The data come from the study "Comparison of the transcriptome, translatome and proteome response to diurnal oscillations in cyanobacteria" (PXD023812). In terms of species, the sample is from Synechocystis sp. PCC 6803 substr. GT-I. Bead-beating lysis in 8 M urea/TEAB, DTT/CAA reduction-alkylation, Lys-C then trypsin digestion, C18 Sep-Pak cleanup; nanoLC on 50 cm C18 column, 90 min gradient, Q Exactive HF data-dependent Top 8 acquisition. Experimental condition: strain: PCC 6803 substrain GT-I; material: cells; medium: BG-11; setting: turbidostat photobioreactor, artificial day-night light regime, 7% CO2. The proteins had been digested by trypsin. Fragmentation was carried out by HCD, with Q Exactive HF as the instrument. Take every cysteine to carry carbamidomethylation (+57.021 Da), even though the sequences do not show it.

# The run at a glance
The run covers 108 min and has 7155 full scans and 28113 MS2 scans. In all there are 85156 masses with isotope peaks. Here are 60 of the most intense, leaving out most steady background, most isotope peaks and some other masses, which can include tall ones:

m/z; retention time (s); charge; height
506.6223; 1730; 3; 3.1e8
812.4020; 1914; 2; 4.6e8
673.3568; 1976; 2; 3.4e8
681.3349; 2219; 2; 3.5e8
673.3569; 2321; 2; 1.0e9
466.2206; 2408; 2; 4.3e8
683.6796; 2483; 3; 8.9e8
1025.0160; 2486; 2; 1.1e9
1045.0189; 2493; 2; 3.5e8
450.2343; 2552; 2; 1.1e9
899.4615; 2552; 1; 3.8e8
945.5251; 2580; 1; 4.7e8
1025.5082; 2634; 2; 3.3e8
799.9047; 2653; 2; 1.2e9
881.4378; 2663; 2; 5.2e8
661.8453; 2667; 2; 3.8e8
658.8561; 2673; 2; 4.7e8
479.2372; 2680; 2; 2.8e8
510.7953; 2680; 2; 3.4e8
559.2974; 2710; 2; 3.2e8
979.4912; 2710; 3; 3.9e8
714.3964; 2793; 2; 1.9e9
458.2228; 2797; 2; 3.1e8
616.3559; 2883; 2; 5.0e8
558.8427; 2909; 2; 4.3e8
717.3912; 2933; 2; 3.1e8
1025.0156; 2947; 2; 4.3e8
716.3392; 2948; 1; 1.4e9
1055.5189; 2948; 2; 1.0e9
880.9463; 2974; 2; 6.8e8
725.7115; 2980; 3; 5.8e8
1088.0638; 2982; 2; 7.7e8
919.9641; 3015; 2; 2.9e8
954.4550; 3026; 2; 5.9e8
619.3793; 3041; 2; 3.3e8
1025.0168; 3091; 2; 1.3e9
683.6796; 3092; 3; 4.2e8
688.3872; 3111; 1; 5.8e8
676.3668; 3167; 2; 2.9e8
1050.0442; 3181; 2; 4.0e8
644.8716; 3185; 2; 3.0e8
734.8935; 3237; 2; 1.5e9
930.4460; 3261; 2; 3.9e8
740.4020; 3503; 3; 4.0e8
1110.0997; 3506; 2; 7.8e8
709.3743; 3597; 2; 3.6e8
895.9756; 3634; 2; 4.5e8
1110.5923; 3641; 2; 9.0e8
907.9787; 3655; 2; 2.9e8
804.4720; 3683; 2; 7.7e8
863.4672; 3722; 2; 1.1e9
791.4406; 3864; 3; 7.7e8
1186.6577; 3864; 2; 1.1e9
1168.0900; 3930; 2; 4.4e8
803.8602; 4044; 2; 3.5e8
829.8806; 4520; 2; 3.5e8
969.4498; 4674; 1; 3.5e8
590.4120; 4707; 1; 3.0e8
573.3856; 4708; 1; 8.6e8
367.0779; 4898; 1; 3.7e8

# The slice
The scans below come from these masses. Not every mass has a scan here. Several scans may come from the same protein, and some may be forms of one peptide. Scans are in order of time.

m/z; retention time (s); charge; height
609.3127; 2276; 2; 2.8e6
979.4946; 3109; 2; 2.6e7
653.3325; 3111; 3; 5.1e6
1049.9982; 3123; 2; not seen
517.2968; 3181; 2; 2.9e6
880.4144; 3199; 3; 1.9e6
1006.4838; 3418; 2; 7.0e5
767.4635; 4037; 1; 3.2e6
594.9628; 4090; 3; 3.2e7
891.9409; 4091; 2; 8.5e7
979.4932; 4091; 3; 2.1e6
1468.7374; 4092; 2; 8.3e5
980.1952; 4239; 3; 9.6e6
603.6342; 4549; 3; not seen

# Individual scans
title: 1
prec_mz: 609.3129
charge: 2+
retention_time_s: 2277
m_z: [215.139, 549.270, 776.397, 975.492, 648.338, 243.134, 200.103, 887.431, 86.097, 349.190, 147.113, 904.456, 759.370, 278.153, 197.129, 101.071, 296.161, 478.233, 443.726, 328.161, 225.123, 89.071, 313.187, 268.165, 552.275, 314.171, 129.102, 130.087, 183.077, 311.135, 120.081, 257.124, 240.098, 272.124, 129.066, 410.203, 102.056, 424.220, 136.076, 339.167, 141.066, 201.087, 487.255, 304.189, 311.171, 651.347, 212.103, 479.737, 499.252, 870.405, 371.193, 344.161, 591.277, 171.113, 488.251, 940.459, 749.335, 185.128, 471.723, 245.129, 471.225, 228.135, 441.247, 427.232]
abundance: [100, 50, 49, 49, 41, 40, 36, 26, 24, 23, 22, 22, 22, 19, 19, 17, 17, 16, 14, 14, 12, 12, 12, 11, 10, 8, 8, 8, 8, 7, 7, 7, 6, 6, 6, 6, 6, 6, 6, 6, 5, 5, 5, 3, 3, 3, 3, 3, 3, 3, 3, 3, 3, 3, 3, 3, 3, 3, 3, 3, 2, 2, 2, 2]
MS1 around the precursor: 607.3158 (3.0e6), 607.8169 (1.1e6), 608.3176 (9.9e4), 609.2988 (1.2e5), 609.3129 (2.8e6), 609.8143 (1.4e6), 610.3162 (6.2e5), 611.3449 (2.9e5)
Peak labels: 147.113 -> y1 +K; 278.153 -> y2 +M; 349.190 -> y3 +A; 478.233 -> y4 +E; 549.270 -> y5 +A; 648.338 -> y6 +V; 776.397 -> y7 +Q; 904.456 -> y8 +Q; 975.492 -> y9 +A; 488.251 -> y9^2+; 243.134 -> b2 +EL; 314.171 -> b3 +A; 129.102 -> y1-18; 130.087 -> y1-17; 759.370 -> y7-17; 887.431 -> y8-17; 443.726 -> y8-18^2+; 479.737 -> y9-17^2+; 225.123 -> b2-18; 296.161 -> b3-18; 424.220 -> b4-18; 552.275 -> b5-18; 651.347 -> b6-18; 102.056 -> a1; 215.139 -> a2; 171.113 -> internal-VA; 183.077 -> internal-AE-18; 185.128 -> internal-LA; 200.103 -> internal-AQ; 201.087 -> internal-AE; 228.135 -> internal-QV; 257.124 -> internal-QQ; 272.124 -> internal-AEA; 313.187 -> internal-LAQ; 328.161 -> internal-AQQ; 371.193 -> internal-VAEA; 427.232 -> internal-AQQV; 441.247 -> internal-LAQQ; 86.097 -> L/I immonium; 101.071 -> Q immonium
Shortlist:
- ELAQQVAEAMK, 99%
Source protein: RNA helicase CrhR (crhR, Q55804)

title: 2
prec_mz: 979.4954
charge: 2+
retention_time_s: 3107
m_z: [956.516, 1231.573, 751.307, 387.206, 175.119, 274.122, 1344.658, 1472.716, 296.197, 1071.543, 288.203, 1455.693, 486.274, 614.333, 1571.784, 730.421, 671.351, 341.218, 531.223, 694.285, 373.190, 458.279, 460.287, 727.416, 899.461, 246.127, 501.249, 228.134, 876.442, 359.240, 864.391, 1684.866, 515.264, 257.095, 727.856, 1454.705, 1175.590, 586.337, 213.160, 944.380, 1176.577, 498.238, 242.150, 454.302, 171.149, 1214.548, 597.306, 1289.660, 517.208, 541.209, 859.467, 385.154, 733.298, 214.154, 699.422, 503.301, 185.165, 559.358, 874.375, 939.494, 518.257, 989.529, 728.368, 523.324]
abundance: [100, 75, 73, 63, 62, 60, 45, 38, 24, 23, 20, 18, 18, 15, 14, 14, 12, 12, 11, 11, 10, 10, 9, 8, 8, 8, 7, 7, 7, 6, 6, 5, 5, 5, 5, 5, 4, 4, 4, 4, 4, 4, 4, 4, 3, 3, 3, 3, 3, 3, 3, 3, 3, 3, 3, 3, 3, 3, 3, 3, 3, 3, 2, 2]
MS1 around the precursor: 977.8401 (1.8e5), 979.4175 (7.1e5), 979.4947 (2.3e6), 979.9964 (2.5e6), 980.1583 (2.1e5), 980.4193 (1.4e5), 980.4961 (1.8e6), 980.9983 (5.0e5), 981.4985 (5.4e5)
Peak labels: 175.119 -> y1 +R; 288.203 -> y2 +L; 359.240 -> y3 +A; 460.287 -> y4 +T; 559.358 -> y5 +V; 730.421 -> y7 +GN; 859.467 -> y8 +E; 956.516 -> y9 +P; 1071.543 -> y10 +D; 1231.573 -> y11 +C; 1344.658 -> y12 +I; 1472.716 -> y13 +Q; 1571.784 -> y14 +V; 1684.866 -> y15 +L; 274.122 -> b2 +LC; 387.206 -> b3 +L; 486.274 -> b4 +V; 614.333 -> b5 +Q; 727.416 -> b6 +I; 939.494 -> y9-17; 1214.548 -> y11-17; 1454.705 -> y13-18; 1455.693 -> y13-17; 727.856 -> y13-18^2+; 597.306 -> b5-17; 246.127 -> a2; 458.279 -> a4; 586.337 -> a5; 699.422 -> a6; 185.165 -> internal-LV-28; 213.160 -> internal-LV; 214.154 -> internal-QI-28; 228.134 -> internal-VQ; 242.150 -> internal-QI; 341.218 -> internal-LVQ; 373.190 -> internal-CLV; 454.302 -> internal-LVQI; 501.249 -> internal-CLVQ; 517.208 -> internal-QICD
Shortlist:
- LCLVQICDPEGNVTALR, 99%
Source protein: Ribonuclease D (rnd, Q55641)

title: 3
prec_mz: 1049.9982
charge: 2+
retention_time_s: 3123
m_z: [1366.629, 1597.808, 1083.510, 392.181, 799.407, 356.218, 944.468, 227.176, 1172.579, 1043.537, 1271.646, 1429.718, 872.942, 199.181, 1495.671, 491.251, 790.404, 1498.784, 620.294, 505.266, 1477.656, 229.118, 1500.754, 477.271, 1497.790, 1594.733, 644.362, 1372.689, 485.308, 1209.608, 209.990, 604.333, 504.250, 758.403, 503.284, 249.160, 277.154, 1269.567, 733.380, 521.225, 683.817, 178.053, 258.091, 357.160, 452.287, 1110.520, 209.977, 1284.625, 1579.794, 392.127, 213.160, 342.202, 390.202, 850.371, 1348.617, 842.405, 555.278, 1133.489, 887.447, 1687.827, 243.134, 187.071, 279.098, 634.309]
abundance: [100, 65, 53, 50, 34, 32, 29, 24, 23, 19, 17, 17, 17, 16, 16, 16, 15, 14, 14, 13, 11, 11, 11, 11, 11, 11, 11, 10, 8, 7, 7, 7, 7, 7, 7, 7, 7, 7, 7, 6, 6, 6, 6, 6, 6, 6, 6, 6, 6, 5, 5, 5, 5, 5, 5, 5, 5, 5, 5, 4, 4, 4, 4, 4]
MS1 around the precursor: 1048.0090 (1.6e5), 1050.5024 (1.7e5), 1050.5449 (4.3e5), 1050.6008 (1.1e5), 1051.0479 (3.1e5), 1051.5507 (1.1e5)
Peak labels: 842.405 -> y7; 1083.510 -> y10 +PGS; 1269.567 -> y12 +GE; 1366.629 -> y13 +P; 683.817 -> y13^2+; 1495.671 -> y14 +E; 1594.733 -> y15 +V; 229.118 -> b2 +ID; 392.181 -> b3 +Y; 505.266 -> b4 +I; 604.333 -> b5 +V; 733.380 -> b6 +E; 887.447 -> b8 +PG; 1348.617 -> y13-18; 1477.656 -> y14-18; 477.271 -> a4; 342.202 -> internal-IVE; 491.251 -> internal-DYIV
Shortlist:
- IDYIVEPGEPGSGFQFESK, 99%
Source protein: Elongation factor G 1 (fusA, P28371)

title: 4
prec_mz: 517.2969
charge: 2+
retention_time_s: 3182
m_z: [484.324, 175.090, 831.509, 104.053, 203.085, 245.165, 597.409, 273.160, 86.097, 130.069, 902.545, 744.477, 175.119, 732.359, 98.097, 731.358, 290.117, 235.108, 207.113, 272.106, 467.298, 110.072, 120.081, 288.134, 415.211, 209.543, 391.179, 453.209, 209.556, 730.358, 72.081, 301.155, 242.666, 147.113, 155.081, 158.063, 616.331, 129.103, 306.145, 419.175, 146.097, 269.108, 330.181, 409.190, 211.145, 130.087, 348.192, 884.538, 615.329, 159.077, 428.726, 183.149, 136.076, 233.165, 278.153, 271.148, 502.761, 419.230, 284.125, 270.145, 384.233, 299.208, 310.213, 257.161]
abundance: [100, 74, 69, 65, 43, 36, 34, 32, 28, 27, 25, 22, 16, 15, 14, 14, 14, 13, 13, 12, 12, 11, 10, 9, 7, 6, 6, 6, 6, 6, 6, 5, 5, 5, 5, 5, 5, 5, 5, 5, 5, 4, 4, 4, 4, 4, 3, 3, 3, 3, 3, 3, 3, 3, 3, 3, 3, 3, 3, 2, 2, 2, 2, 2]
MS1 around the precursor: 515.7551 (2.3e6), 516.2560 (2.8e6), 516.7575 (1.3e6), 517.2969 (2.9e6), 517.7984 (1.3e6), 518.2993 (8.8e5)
Peak labels: 175.119 -> y1 +R; 484.324 -> y4 +PLV; 242.666 -> y4^2+; 597.409 -> y5 +L; 299.208 -> y5^2+; 744.477 -> y6 +F; 831.509 -> y7 +S; 902.545 -> y8 +A; 203.085 -> b2 +MA; 290.117 -> b3 +S; 257.161 -> y2-17; 467.298 -> y4-17; 884.538 -> y8-18; 272.106 -> b3-18; 419.175 -> b4-18; 175.090 -> a2; 159.077 -> internal-AS; 183.149 -> internal-LP-28; 207.113 -> internal-SF-28; 211.145 -> internal-LP; 235.108 -> internal-SF; 288.134 -> internal-ASF-18; 306.145 -> internal-ASF; 310.213 -> internal-PLV; 330.181 -> internal-SFL-18; 348.192 -> internal-SFL; 419.230 -> internal-ASFL; 72.081 -> V immonium; 86.097 -> L/I immonium; 104.053 -> M immonium; 120.081 -> F immonium
Shortlist:
- MASFLPLVR, 99%
Source protein: RNA helicase CrhR (crhR, Q55804)

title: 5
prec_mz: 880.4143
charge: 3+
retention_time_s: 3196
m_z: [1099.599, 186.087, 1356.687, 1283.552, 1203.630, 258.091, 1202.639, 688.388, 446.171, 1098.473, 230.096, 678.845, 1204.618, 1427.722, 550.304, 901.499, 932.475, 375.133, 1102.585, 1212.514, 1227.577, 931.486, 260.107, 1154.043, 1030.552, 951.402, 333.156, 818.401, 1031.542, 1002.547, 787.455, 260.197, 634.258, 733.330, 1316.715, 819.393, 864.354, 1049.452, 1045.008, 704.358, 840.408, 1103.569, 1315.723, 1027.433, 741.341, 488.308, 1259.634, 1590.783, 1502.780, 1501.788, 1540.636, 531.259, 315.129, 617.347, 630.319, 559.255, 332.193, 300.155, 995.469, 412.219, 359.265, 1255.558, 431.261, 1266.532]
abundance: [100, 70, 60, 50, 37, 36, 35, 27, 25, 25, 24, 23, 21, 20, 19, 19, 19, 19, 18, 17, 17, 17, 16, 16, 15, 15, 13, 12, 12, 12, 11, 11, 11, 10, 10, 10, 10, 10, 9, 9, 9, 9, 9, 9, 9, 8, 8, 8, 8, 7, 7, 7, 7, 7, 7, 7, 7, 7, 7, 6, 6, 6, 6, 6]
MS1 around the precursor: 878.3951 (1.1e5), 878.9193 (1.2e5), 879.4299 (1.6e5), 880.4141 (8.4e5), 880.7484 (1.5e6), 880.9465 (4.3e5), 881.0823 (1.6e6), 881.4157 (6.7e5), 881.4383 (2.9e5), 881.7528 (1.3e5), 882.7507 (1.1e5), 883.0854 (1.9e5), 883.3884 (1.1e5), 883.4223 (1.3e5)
Peak labels: 260.197 -> y2 +IK; 359.265 -> y3 +V; 488.308 -> y4 +E; 617.347 -> y5 +E; 688.388 -> y6 +A; 787.455 -> y7 +V; 901.499 -> y8 +N; 1002.547 -> y9 +T; 1099.599 -> y10 +P; 550.304 -> y10^2+; 1259.634 -> y11 +C; 630.319 -> y11^2+; 1356.687 -> y12 +P; 678.845 -> y12^2+; 1427.722 -> y13 +A; 1590.783 -> y14 +Y; 995.469 -> y17^2+ +FDH; 1045.008 -> y18^2+ +V; 1154.043 -> y20^2+ +SM; 1227.577 -> y21^2+ +F; 186.087 -> b2 +GQ; 333.156 -> b3 +F; 1049.452 -> b9; 1212.514 -> b10 +Y; 1283.552 -> b11 +A; 1540.636 -> b13 +PC; 1266.532 -> b11-17; 1255.558 -> a11; 230.096 -> internal-PC-28; 258.091 -> internal-PC; 300.155 -> internal-VAE; 412.219 -> internal-PTNV
Shortlist:
- GQFSMVFDHYAPCPTNVAEEVIK, 99%
Source protein: Elongation factor G 1 (fusA, P28371)
Likely co-fragmented peptide: MQDAITAVINSADVQGK (2+, m/z 880.95): 260.107 -> b2; 332.193 -> y3; 375.133 -> b3; 431.261 -> y4; 446.171 -> b4; 559.255 -> b5; 704.358 -> y7; 818.401 -> y8; 931.486 -> y9; 1030.552 -> y10; 1202.639 -> y12; 1315.723 -> y13; 1501.788 -> y15

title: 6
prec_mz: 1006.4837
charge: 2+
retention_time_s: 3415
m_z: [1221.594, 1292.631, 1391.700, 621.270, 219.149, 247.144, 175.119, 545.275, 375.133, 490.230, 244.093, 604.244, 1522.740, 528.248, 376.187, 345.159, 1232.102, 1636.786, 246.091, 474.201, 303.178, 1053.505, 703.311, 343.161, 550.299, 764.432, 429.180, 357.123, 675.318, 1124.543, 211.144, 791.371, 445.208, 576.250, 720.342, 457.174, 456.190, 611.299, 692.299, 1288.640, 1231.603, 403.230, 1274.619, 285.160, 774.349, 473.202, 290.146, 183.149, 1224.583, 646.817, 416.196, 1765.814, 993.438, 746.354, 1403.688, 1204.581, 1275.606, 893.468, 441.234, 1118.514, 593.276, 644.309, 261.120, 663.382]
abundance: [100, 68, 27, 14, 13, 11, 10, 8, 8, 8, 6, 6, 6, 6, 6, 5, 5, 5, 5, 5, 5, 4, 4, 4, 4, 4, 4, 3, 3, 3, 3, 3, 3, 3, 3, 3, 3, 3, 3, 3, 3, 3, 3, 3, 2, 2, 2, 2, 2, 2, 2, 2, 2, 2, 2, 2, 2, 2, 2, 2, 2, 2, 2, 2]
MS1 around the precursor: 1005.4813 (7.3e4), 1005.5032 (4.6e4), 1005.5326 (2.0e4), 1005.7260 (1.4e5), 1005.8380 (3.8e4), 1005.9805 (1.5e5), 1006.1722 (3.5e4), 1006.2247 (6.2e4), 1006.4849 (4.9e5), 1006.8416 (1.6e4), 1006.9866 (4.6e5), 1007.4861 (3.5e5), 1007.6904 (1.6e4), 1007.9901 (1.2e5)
Peak labels: 175.119 -> y1 +R; 290.146 -> y2 +D; 403.230 -> y3 +L; 550.299 -> y4 +F; 663.382 -> y5 +L; 764.432 -> y6 +T; 893.468 -> y7 +E; 1053.505 -> y8 +C; 1124.543 -> y9 +A; 1221.594 -> y10 +P; 611.299 -> y10^2+; 1292.631 -> y11 +A; 646.817 -> y11^2+; 1391.700 -> y12 +V; 1522.740 -> y13 +M; 1636.786 -> y14 +N; 1765.814 -> y15 +E; 247.144 -> b2 +FV; 376.187 -> b3 +E; 490.230 -> b4 +N; 621.270 -> b5 +M; 720.342 -> b6 +V; 791.371 -> b7 +A; 1274.619 -> y11-18; 1275.606 -> y11-17; 473.202 -> b4-17; 604.244 -> b5-17; 703.311 -> b6-17; 774.349 -> b7-17; 219.149 -> a2; 593.276 -> a5; 244.093 -> internal-EN; 246.091 -> internal-NM; 343.161 -> internal-VEN; 345.159 -> internal-NMV; 357.123 -> internal-ENM-18; 375.133 -> internal-ENM; 416.196 -> internal-NMVA; 474.201 -> internal-VENM
Shortlist:
- FVENMVAPACETLFLDR, 99%
Source protein: Slr1818 protein (slr1818, P73706)

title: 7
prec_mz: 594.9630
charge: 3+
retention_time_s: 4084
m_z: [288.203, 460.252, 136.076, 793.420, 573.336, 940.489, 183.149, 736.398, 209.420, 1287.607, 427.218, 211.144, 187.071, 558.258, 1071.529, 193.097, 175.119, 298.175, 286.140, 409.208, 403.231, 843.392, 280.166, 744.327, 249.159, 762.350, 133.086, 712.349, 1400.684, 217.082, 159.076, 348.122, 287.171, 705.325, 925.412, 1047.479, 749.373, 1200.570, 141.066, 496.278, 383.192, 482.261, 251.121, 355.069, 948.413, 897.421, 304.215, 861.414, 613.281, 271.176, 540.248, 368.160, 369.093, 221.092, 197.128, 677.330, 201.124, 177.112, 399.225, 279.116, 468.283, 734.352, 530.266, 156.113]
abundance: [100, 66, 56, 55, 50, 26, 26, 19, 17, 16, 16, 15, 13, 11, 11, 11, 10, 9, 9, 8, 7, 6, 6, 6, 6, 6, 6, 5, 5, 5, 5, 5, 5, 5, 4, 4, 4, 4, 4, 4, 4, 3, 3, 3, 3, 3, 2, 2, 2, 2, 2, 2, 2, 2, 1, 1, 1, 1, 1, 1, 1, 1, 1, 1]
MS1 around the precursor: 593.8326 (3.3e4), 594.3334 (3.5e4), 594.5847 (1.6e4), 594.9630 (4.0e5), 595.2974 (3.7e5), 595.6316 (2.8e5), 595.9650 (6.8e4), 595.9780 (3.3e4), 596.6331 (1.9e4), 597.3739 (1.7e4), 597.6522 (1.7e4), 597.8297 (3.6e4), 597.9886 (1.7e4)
Peak labels: 175.119 -> y1 +R; 288.203 -> y2 +L; 403.231 -> y3 +D; 460.252 -> y4 +G; 573.336 -> y5 +I; 287.171 -> y5^2+; 736.398 -> y6 +Y; 793.420 -> y7 +G; 940.489 -> y8 +F; 1071.529 -> y9 +M; 1200.570 -> y10 +E; 1287.607 -> y11 +S; 1400.684 -> y12 +L; 749.373 -> y13^2+ +P; 187.071 -> b2 +AD; 286.140 -> b3 +V; 383.192 -> b4 +P; 496.278 -> b5 +L; 712.349 -> b7 +SE; 843.392 -> b8 +M; 1047.479 -> b10 +FG; 271.176 -> y2-17; 159.076 -> a2; 468.283 -> a5; 183.149 -> internal-PL-28; 193.097 -> internal-GY-28; 197.128 -> internal-VP; 201.124 -> internal-LS; 211.144 -> internal-PL; 217.082 -> internal-SE; 221.092 -> internal-GY; 251.121 -> internal-MF-28; 279.116 -> internal-MF; 280.166 -> internal-PLS-18; 298.175 -> internal-PLS; 348.122 -> internal-SEM; 368.160 -> internal-FGY; 399.225 -> internal-IGDL; 427.218 -> internal-PLSE; 558.258 -> internal-PLSEM; 705.325 -> internal-PLSEMF; 136.076 -> Y immonium
Shortlist:
- ADVPLSEMFGYIGDLR, 99%
Source protein: Elongation factor G 1 (fusA, P28371)

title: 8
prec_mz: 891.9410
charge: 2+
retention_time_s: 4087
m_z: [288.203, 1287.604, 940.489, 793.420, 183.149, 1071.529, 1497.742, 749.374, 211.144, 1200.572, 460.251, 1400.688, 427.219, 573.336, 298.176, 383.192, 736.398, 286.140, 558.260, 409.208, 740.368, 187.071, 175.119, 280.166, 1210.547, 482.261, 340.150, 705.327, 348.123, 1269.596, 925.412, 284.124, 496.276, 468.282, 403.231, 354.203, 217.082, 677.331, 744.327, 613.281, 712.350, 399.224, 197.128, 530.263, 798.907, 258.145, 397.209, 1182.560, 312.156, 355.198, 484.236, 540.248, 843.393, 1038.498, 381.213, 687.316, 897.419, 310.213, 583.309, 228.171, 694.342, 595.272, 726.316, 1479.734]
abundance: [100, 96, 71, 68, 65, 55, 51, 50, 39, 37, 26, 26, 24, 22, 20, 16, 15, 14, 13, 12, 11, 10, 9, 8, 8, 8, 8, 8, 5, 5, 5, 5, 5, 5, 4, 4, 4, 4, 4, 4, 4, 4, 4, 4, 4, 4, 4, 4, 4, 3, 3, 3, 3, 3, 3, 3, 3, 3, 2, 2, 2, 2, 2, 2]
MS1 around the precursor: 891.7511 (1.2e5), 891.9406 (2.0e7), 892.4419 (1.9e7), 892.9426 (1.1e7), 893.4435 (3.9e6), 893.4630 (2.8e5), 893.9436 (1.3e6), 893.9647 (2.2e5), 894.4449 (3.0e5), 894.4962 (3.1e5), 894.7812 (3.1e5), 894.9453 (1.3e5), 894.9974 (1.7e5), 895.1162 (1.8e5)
Same neutral mass as scan 7, at another charge and at about the same time. The peaks in common include scan 7's y6, y7, y8, y9, y10, y11, y12 and y13^2+.
Peak labels: 175.119 -> y1 +R; 288.203 -> y2 +L; 403.231 -> y3 +D; 460.251 -> y4 +G; 573.336 -> y5 +I; 736.398 -> y6 +Y; 793.420 -> y7 +G; 940.489 -> y8 +F; 1071.529 -> y9 +M; 1200.572 -> y10 +E; 1287.604 -> y11 +S; 1400.688 -> y12 +L; 1497.742 -> y13 +P; 749.374 -> y13^2+; 798.907 -> y14^2+ +V; 187.071 -> b2 +AD; 286.140 -> b3 +V; 383.192 -> b4 +P; 496.276 -> b5 +L; 583.309 -> b6 +S; 712.350 -> b7 +E; 843.393 -> b8 +M; 1210.547 -> b11 +FGY; 1182.560 -> y10-18; 1269.596 -> y11-18; 1479.734 -> y13-18; 740.368 -> y13-18^2+; 694.342 -> b7-18; 258.145 -> a3; 355.198 -> a4; 468.282 -> a5; 183.149 -> internal-PL-28; 197.128 -> internal-VP; 211.144 -> internal-PL; 217.082 -> internal-SE; 280.166 -> internal-PLS-18; 298.176 -> internal-PLS; 310.213 -> internal-VPL; 312.156 -> internal-DVP; 348.123 -> internal-SEM; 399.224 -> internal-IGDL; 427.219 -> internal-PLSE; 558.260 -> internal-PLSEM; 705.327 -> internal-PLSEMF
Shortlist:
- ADVPLSEMFGYIGDLR, 99%
Source protein: Elongation factor G 1 (fusA, P28371)

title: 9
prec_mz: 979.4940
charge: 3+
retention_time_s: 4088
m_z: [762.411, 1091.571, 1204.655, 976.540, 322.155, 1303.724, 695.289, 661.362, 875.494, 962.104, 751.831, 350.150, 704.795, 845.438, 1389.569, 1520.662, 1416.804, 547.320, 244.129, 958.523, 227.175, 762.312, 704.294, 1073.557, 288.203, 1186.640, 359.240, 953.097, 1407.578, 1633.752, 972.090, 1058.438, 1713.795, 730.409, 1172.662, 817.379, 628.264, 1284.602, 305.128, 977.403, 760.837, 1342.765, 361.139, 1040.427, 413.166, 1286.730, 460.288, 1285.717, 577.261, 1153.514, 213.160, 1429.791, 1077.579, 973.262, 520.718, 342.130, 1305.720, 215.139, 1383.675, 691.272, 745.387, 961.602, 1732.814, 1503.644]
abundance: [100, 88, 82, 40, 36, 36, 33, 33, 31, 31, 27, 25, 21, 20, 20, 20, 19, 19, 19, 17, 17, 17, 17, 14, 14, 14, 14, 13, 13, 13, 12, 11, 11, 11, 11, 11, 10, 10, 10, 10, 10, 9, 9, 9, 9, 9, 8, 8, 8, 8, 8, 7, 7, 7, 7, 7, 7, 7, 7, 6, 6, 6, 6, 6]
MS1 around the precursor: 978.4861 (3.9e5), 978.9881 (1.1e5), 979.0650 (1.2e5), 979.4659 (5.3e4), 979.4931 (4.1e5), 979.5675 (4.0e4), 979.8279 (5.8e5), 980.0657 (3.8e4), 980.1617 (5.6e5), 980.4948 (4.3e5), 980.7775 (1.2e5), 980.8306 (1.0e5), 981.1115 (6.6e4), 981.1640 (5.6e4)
Peak labels: 288.203 -> y2 +LR; 359.240 -> y3 +A; 460.288 -> y4 +T; 547.320 -> y5 +S; 661.362 -> y6 +N; 762.411 -> y7 +T; 875.494 -> y8 +L; 976.540 -> y9 +T; 1091.571 -> y10 +D; 1204.655 -> y11 +L; 1303.724 -> y12 +V; 1416.804 -> y13 +L; 350.150 -> b2 +WY; 691.272 -> b5 +PDE; 762.312 -> b6 +A; 977.403 -> b8 +SQ; 1407.578 -> b12; 1520.662 -> b13 +L; 1633.752 -> b14 +L; 1732.814 -> b15 +V; 745.387 -> y7-17; 958.523 -> y9-18; 1073.557 -> y10-18; 1186.640 -> y11-18; 1285.717 -> y12-18; 1389.569 -> b12-18; 1503.644 -> b13-17; 322.155 -> a2; 213.160 -> internal-LV; 215.139 -> internal-TL; 227.175 -> internal-LL; 342.130 -> internal-PDE; 413.166 -> internal-PDEA; 1286.730 -> y12-18 iso1
Shortlist:
- WYPDEASQSNQTLLVLDTLTNSTALR, 99%
Source protein: Sll1390 protein (sll1390, P74145)

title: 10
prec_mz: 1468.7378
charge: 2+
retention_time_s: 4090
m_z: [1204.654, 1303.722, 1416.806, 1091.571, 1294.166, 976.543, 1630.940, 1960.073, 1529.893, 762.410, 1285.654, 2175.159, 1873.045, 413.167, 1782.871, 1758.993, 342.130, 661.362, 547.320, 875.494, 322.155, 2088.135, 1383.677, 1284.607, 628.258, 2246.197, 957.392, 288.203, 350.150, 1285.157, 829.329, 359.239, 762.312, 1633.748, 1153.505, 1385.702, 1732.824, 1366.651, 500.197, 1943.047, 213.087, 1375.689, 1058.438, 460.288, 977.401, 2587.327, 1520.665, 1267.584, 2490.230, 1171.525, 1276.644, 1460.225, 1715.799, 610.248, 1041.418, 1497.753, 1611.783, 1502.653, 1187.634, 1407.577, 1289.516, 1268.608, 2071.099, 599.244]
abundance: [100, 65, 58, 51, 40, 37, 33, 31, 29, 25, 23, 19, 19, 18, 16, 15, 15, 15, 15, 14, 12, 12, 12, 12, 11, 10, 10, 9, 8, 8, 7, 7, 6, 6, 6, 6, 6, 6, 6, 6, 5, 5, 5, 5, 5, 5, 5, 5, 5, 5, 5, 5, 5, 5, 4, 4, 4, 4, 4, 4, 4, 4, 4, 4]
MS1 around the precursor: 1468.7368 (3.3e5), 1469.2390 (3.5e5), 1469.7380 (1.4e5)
Same neutral mass as scan 9, at another charge and at about the same time. The peaks in common include scan 9's y6, y7, y8, y9, y10, y11, y12 and y13.
Peak labels: 288.203 -> y2 +LR; 359.239 -> y3 +A; 460.288 -> y4 +T; 547.320 -> y5 +S; 661.362 -> y6 +N; 762.410 -> y7 +T; 875.494 -> y8 +L; 976.543 -> y9 +T; 1091.571 -> y10 +D; 1204.654 -> y11 +L; 1303.722 -> y12 +V; 1416.806 -> y13 +L; 1529.893 -> y14 +L; 1630.940 -> y15 +T; 1758.993 -> y16 +Q; 1873.045 -> y17 +N; 1960.073 -> y18 +S; 2088.135 -> y19 +Q; 2175.159 -> y20 +S; 2246.197 -> y21 +A; 2587.327 -> y24 +PDE; 1294.166 -> y24^2+; 1375.689 -> y25^2+ +Y; 350.150 -> b2 +WY; 762.312 -> b6; 977.401 -> b8 +SQ; 1407.577 -> b12; 1520.665 -> b13 +L; 1633.748 -> b14 +L; 1732.824 -> b15 +V; 1187.634 -> y11-17; 1943.047 -> y18-17; 2071.099 -> y19-17; 1285.157 -> y24-18^2+; 1285.654 -> y24-17^2+; 1289.516 -> b11-17; 1502.653 -> b13-18; 1715.799 -> b15-17; 322.155 -> a2; 1460.225 -> precursor-17^2+; 213.087 -> internal-PD; 342.130 -> internal-PDE; 413.167 -> internal-PDEA; 500.197 -> internal-PDEAS; 628.258 -> internal-PDEASQ
Shortlist:
- WYPDEASQSNQTLLVLDTLTNSTALR, 99%
Source protein: Sll1390 protein (sll1390, P74145)

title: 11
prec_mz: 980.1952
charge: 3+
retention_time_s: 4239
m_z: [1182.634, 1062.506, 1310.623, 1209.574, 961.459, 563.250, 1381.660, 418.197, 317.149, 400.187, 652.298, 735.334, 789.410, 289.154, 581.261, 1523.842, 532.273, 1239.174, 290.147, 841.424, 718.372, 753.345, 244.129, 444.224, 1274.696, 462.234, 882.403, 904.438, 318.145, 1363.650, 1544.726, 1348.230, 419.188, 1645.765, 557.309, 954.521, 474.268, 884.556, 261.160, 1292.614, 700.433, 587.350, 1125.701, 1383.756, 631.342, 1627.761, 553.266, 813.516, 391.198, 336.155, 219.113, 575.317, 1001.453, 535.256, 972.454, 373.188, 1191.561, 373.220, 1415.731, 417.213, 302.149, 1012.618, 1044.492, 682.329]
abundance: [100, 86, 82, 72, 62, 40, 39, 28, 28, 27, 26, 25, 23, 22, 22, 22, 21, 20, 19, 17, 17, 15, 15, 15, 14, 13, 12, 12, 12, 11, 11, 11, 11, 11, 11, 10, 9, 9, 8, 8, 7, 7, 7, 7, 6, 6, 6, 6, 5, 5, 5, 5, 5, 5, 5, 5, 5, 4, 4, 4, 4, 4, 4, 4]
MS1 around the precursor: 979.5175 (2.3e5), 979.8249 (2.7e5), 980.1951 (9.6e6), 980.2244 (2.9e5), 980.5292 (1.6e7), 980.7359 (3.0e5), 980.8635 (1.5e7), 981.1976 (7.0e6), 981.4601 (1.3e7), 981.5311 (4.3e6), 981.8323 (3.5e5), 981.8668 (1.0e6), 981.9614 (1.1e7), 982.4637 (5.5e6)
Peak labels: 373.220 -> y3 +PTR; 474.268 -> y4 +T; 587.350 -> y5 +L; 700.433 -> y6 +I; 813.516 -> y7 +L; 884.556 -> y8 +A; 1012.618 -> y9 +Q; 1125.701 -> y10 +L; 1523.842 -> y14; 954.521 -> y17^2+ +RID; 1182.634 -> y21^2+; 1239.174 -> y22^2+ +L; 1274.696 -> y23^2+ +A; 1348.230 -> y24^2+ +F; 1383.756 -> y25^2+ +A; 244.129 -> b3 +TAA; 391.198 -> b4 +F; 462.234 -> b5 +A; 575.317 -> b6 +L; 1415.731 -> b13; 373.188 -> b4-18; 444.224 -> b5-18; 557.309 -> b6-18; 841.424 -> b16-17^2+; 290.147 -> internal-AAF
Shortlist:
- TAAFALPLMDRIDPEGDLQALILTPTR, 99%
Source protein: RNA helicase CrhR (crhR, Q55804)

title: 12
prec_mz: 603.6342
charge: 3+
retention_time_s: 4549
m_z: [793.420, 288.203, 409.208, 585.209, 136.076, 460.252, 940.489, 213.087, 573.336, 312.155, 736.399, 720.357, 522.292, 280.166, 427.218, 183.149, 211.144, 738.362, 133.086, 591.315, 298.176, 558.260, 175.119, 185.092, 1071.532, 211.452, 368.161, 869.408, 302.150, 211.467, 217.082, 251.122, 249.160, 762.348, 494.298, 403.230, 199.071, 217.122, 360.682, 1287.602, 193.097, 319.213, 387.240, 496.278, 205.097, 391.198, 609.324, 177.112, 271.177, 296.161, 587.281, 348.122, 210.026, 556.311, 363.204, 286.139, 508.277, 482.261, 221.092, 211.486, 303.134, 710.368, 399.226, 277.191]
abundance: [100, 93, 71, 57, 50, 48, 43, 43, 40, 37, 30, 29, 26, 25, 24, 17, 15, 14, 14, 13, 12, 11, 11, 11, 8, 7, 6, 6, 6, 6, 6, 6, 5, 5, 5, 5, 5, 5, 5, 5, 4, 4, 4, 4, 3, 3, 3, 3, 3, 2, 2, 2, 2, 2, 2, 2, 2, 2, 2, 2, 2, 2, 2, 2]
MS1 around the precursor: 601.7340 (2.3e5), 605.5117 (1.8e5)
Compared with scan 8, this peptide measures about 26.01 Da heavier. Recurring here: scan 8's y3, y4, y5, y6, y7, y8, y9 and y11. Moved by the same mass: scan 8's b2 to 213.087, b3 to 312.155, b4 to 409.208, b5 to 522.292, b6 to 609.324.
Peak labels: 175.119 -> y1 +R; 288.203 -> y2 +L; 403.230 -> y3 +D; 460.252 -> y4 +G; 573.336 -> y5 +I; 736.399 -> y6 +Y; 793.420 -> y7 +G; 940.489 -> y8 +F; 1071.532 -> y9 +M; 1287.602 -> y11 +SE; 213.087 -> b2 +(+26)-AD; 312.155 -> b3 +V; 409.208 -> b4 +P; 522.292 -> b5 +L; 609.324 -> b6 +S; 738.362 -> b7 +E; 869.408 -> b8 +M; 271.177 -> y2-17; 556.311 -> y5-17; 391.198 -> b4-18; 591.315 -> b6-18; 720.357 -> b7-18; 185.092 -> a2; 494.298 -> a5; 710.368 -> a7; 183.149 -> internal-PL-28; 193.097 -> internal-GY-28; 199.071 -> internal-SE-18; 205.097 -> internal-FG; 211.144 -> internal-PL; 217.082 -> internal-SE; 221.092 -> internal-GY; 280.166 -> internal-PLS-18; 286.139 -> internal-IGD; 298.176 -> internal-PLS; 348.122 -> internal-SEM; 368.161 -> internal-FGY; 399.226 -> internal-IGDL; 427.218 -> internal-PLSE; 558.260 -> internal-PLSEM; 136.076 -> Y immonium
Shortlist:
- (+26)-ADVPLSEMFGYIGDLR, 90%
Source protein: Elongation factor G 1 (fusA, P28371)

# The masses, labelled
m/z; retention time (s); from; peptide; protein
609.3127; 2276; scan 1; ELAQQVAEAMK; crhR
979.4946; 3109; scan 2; LCLVQICDPEGNVTALR; rnd
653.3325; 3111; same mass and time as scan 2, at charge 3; LCLVQICDPEGNVTALR; rnd
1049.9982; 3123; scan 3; IDYIVEPGEPGSGFQFESK; fusA
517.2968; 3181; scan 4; MASFLPLVR; crhR
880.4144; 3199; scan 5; GQFSMVFDHYAPCPTNVAEEVIK; fusA
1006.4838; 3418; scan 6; FVENMVAPACETLFLDR; Slr1818 protein (P73706)
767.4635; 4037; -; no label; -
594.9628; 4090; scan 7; ADVPLSEMFGYIGDLR; fusA
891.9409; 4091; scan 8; ADVPLSEMFGYIGDLR; fusA
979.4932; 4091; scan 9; WYPDEASQSNQTLLVLDTLTNSTALR; Sll1390 protein (P74145)
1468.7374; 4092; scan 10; WYPDEASQSNQTLLVLDTLTNSTALR; Sll1390 protein (P74145)
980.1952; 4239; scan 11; TAAFALPLMDRIDPEGDLQALILTPTR; crhR
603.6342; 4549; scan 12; (+26)-ADVPLSEMFGYIGDLR; fusA

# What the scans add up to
- Scans 1, 4 and 11: 3 peptides of RNA helicase CrhR (crhR, Q55804). These scans cover residues 58-95 and 400-408 of its 492 residues.
- Scans 3, 5, 7, 8 and 12: 3 peptides of Elongation factor G 1 (fusA, P28371). These scans cover residues 507-525, 642-657 and 664-686 of its 695 residues.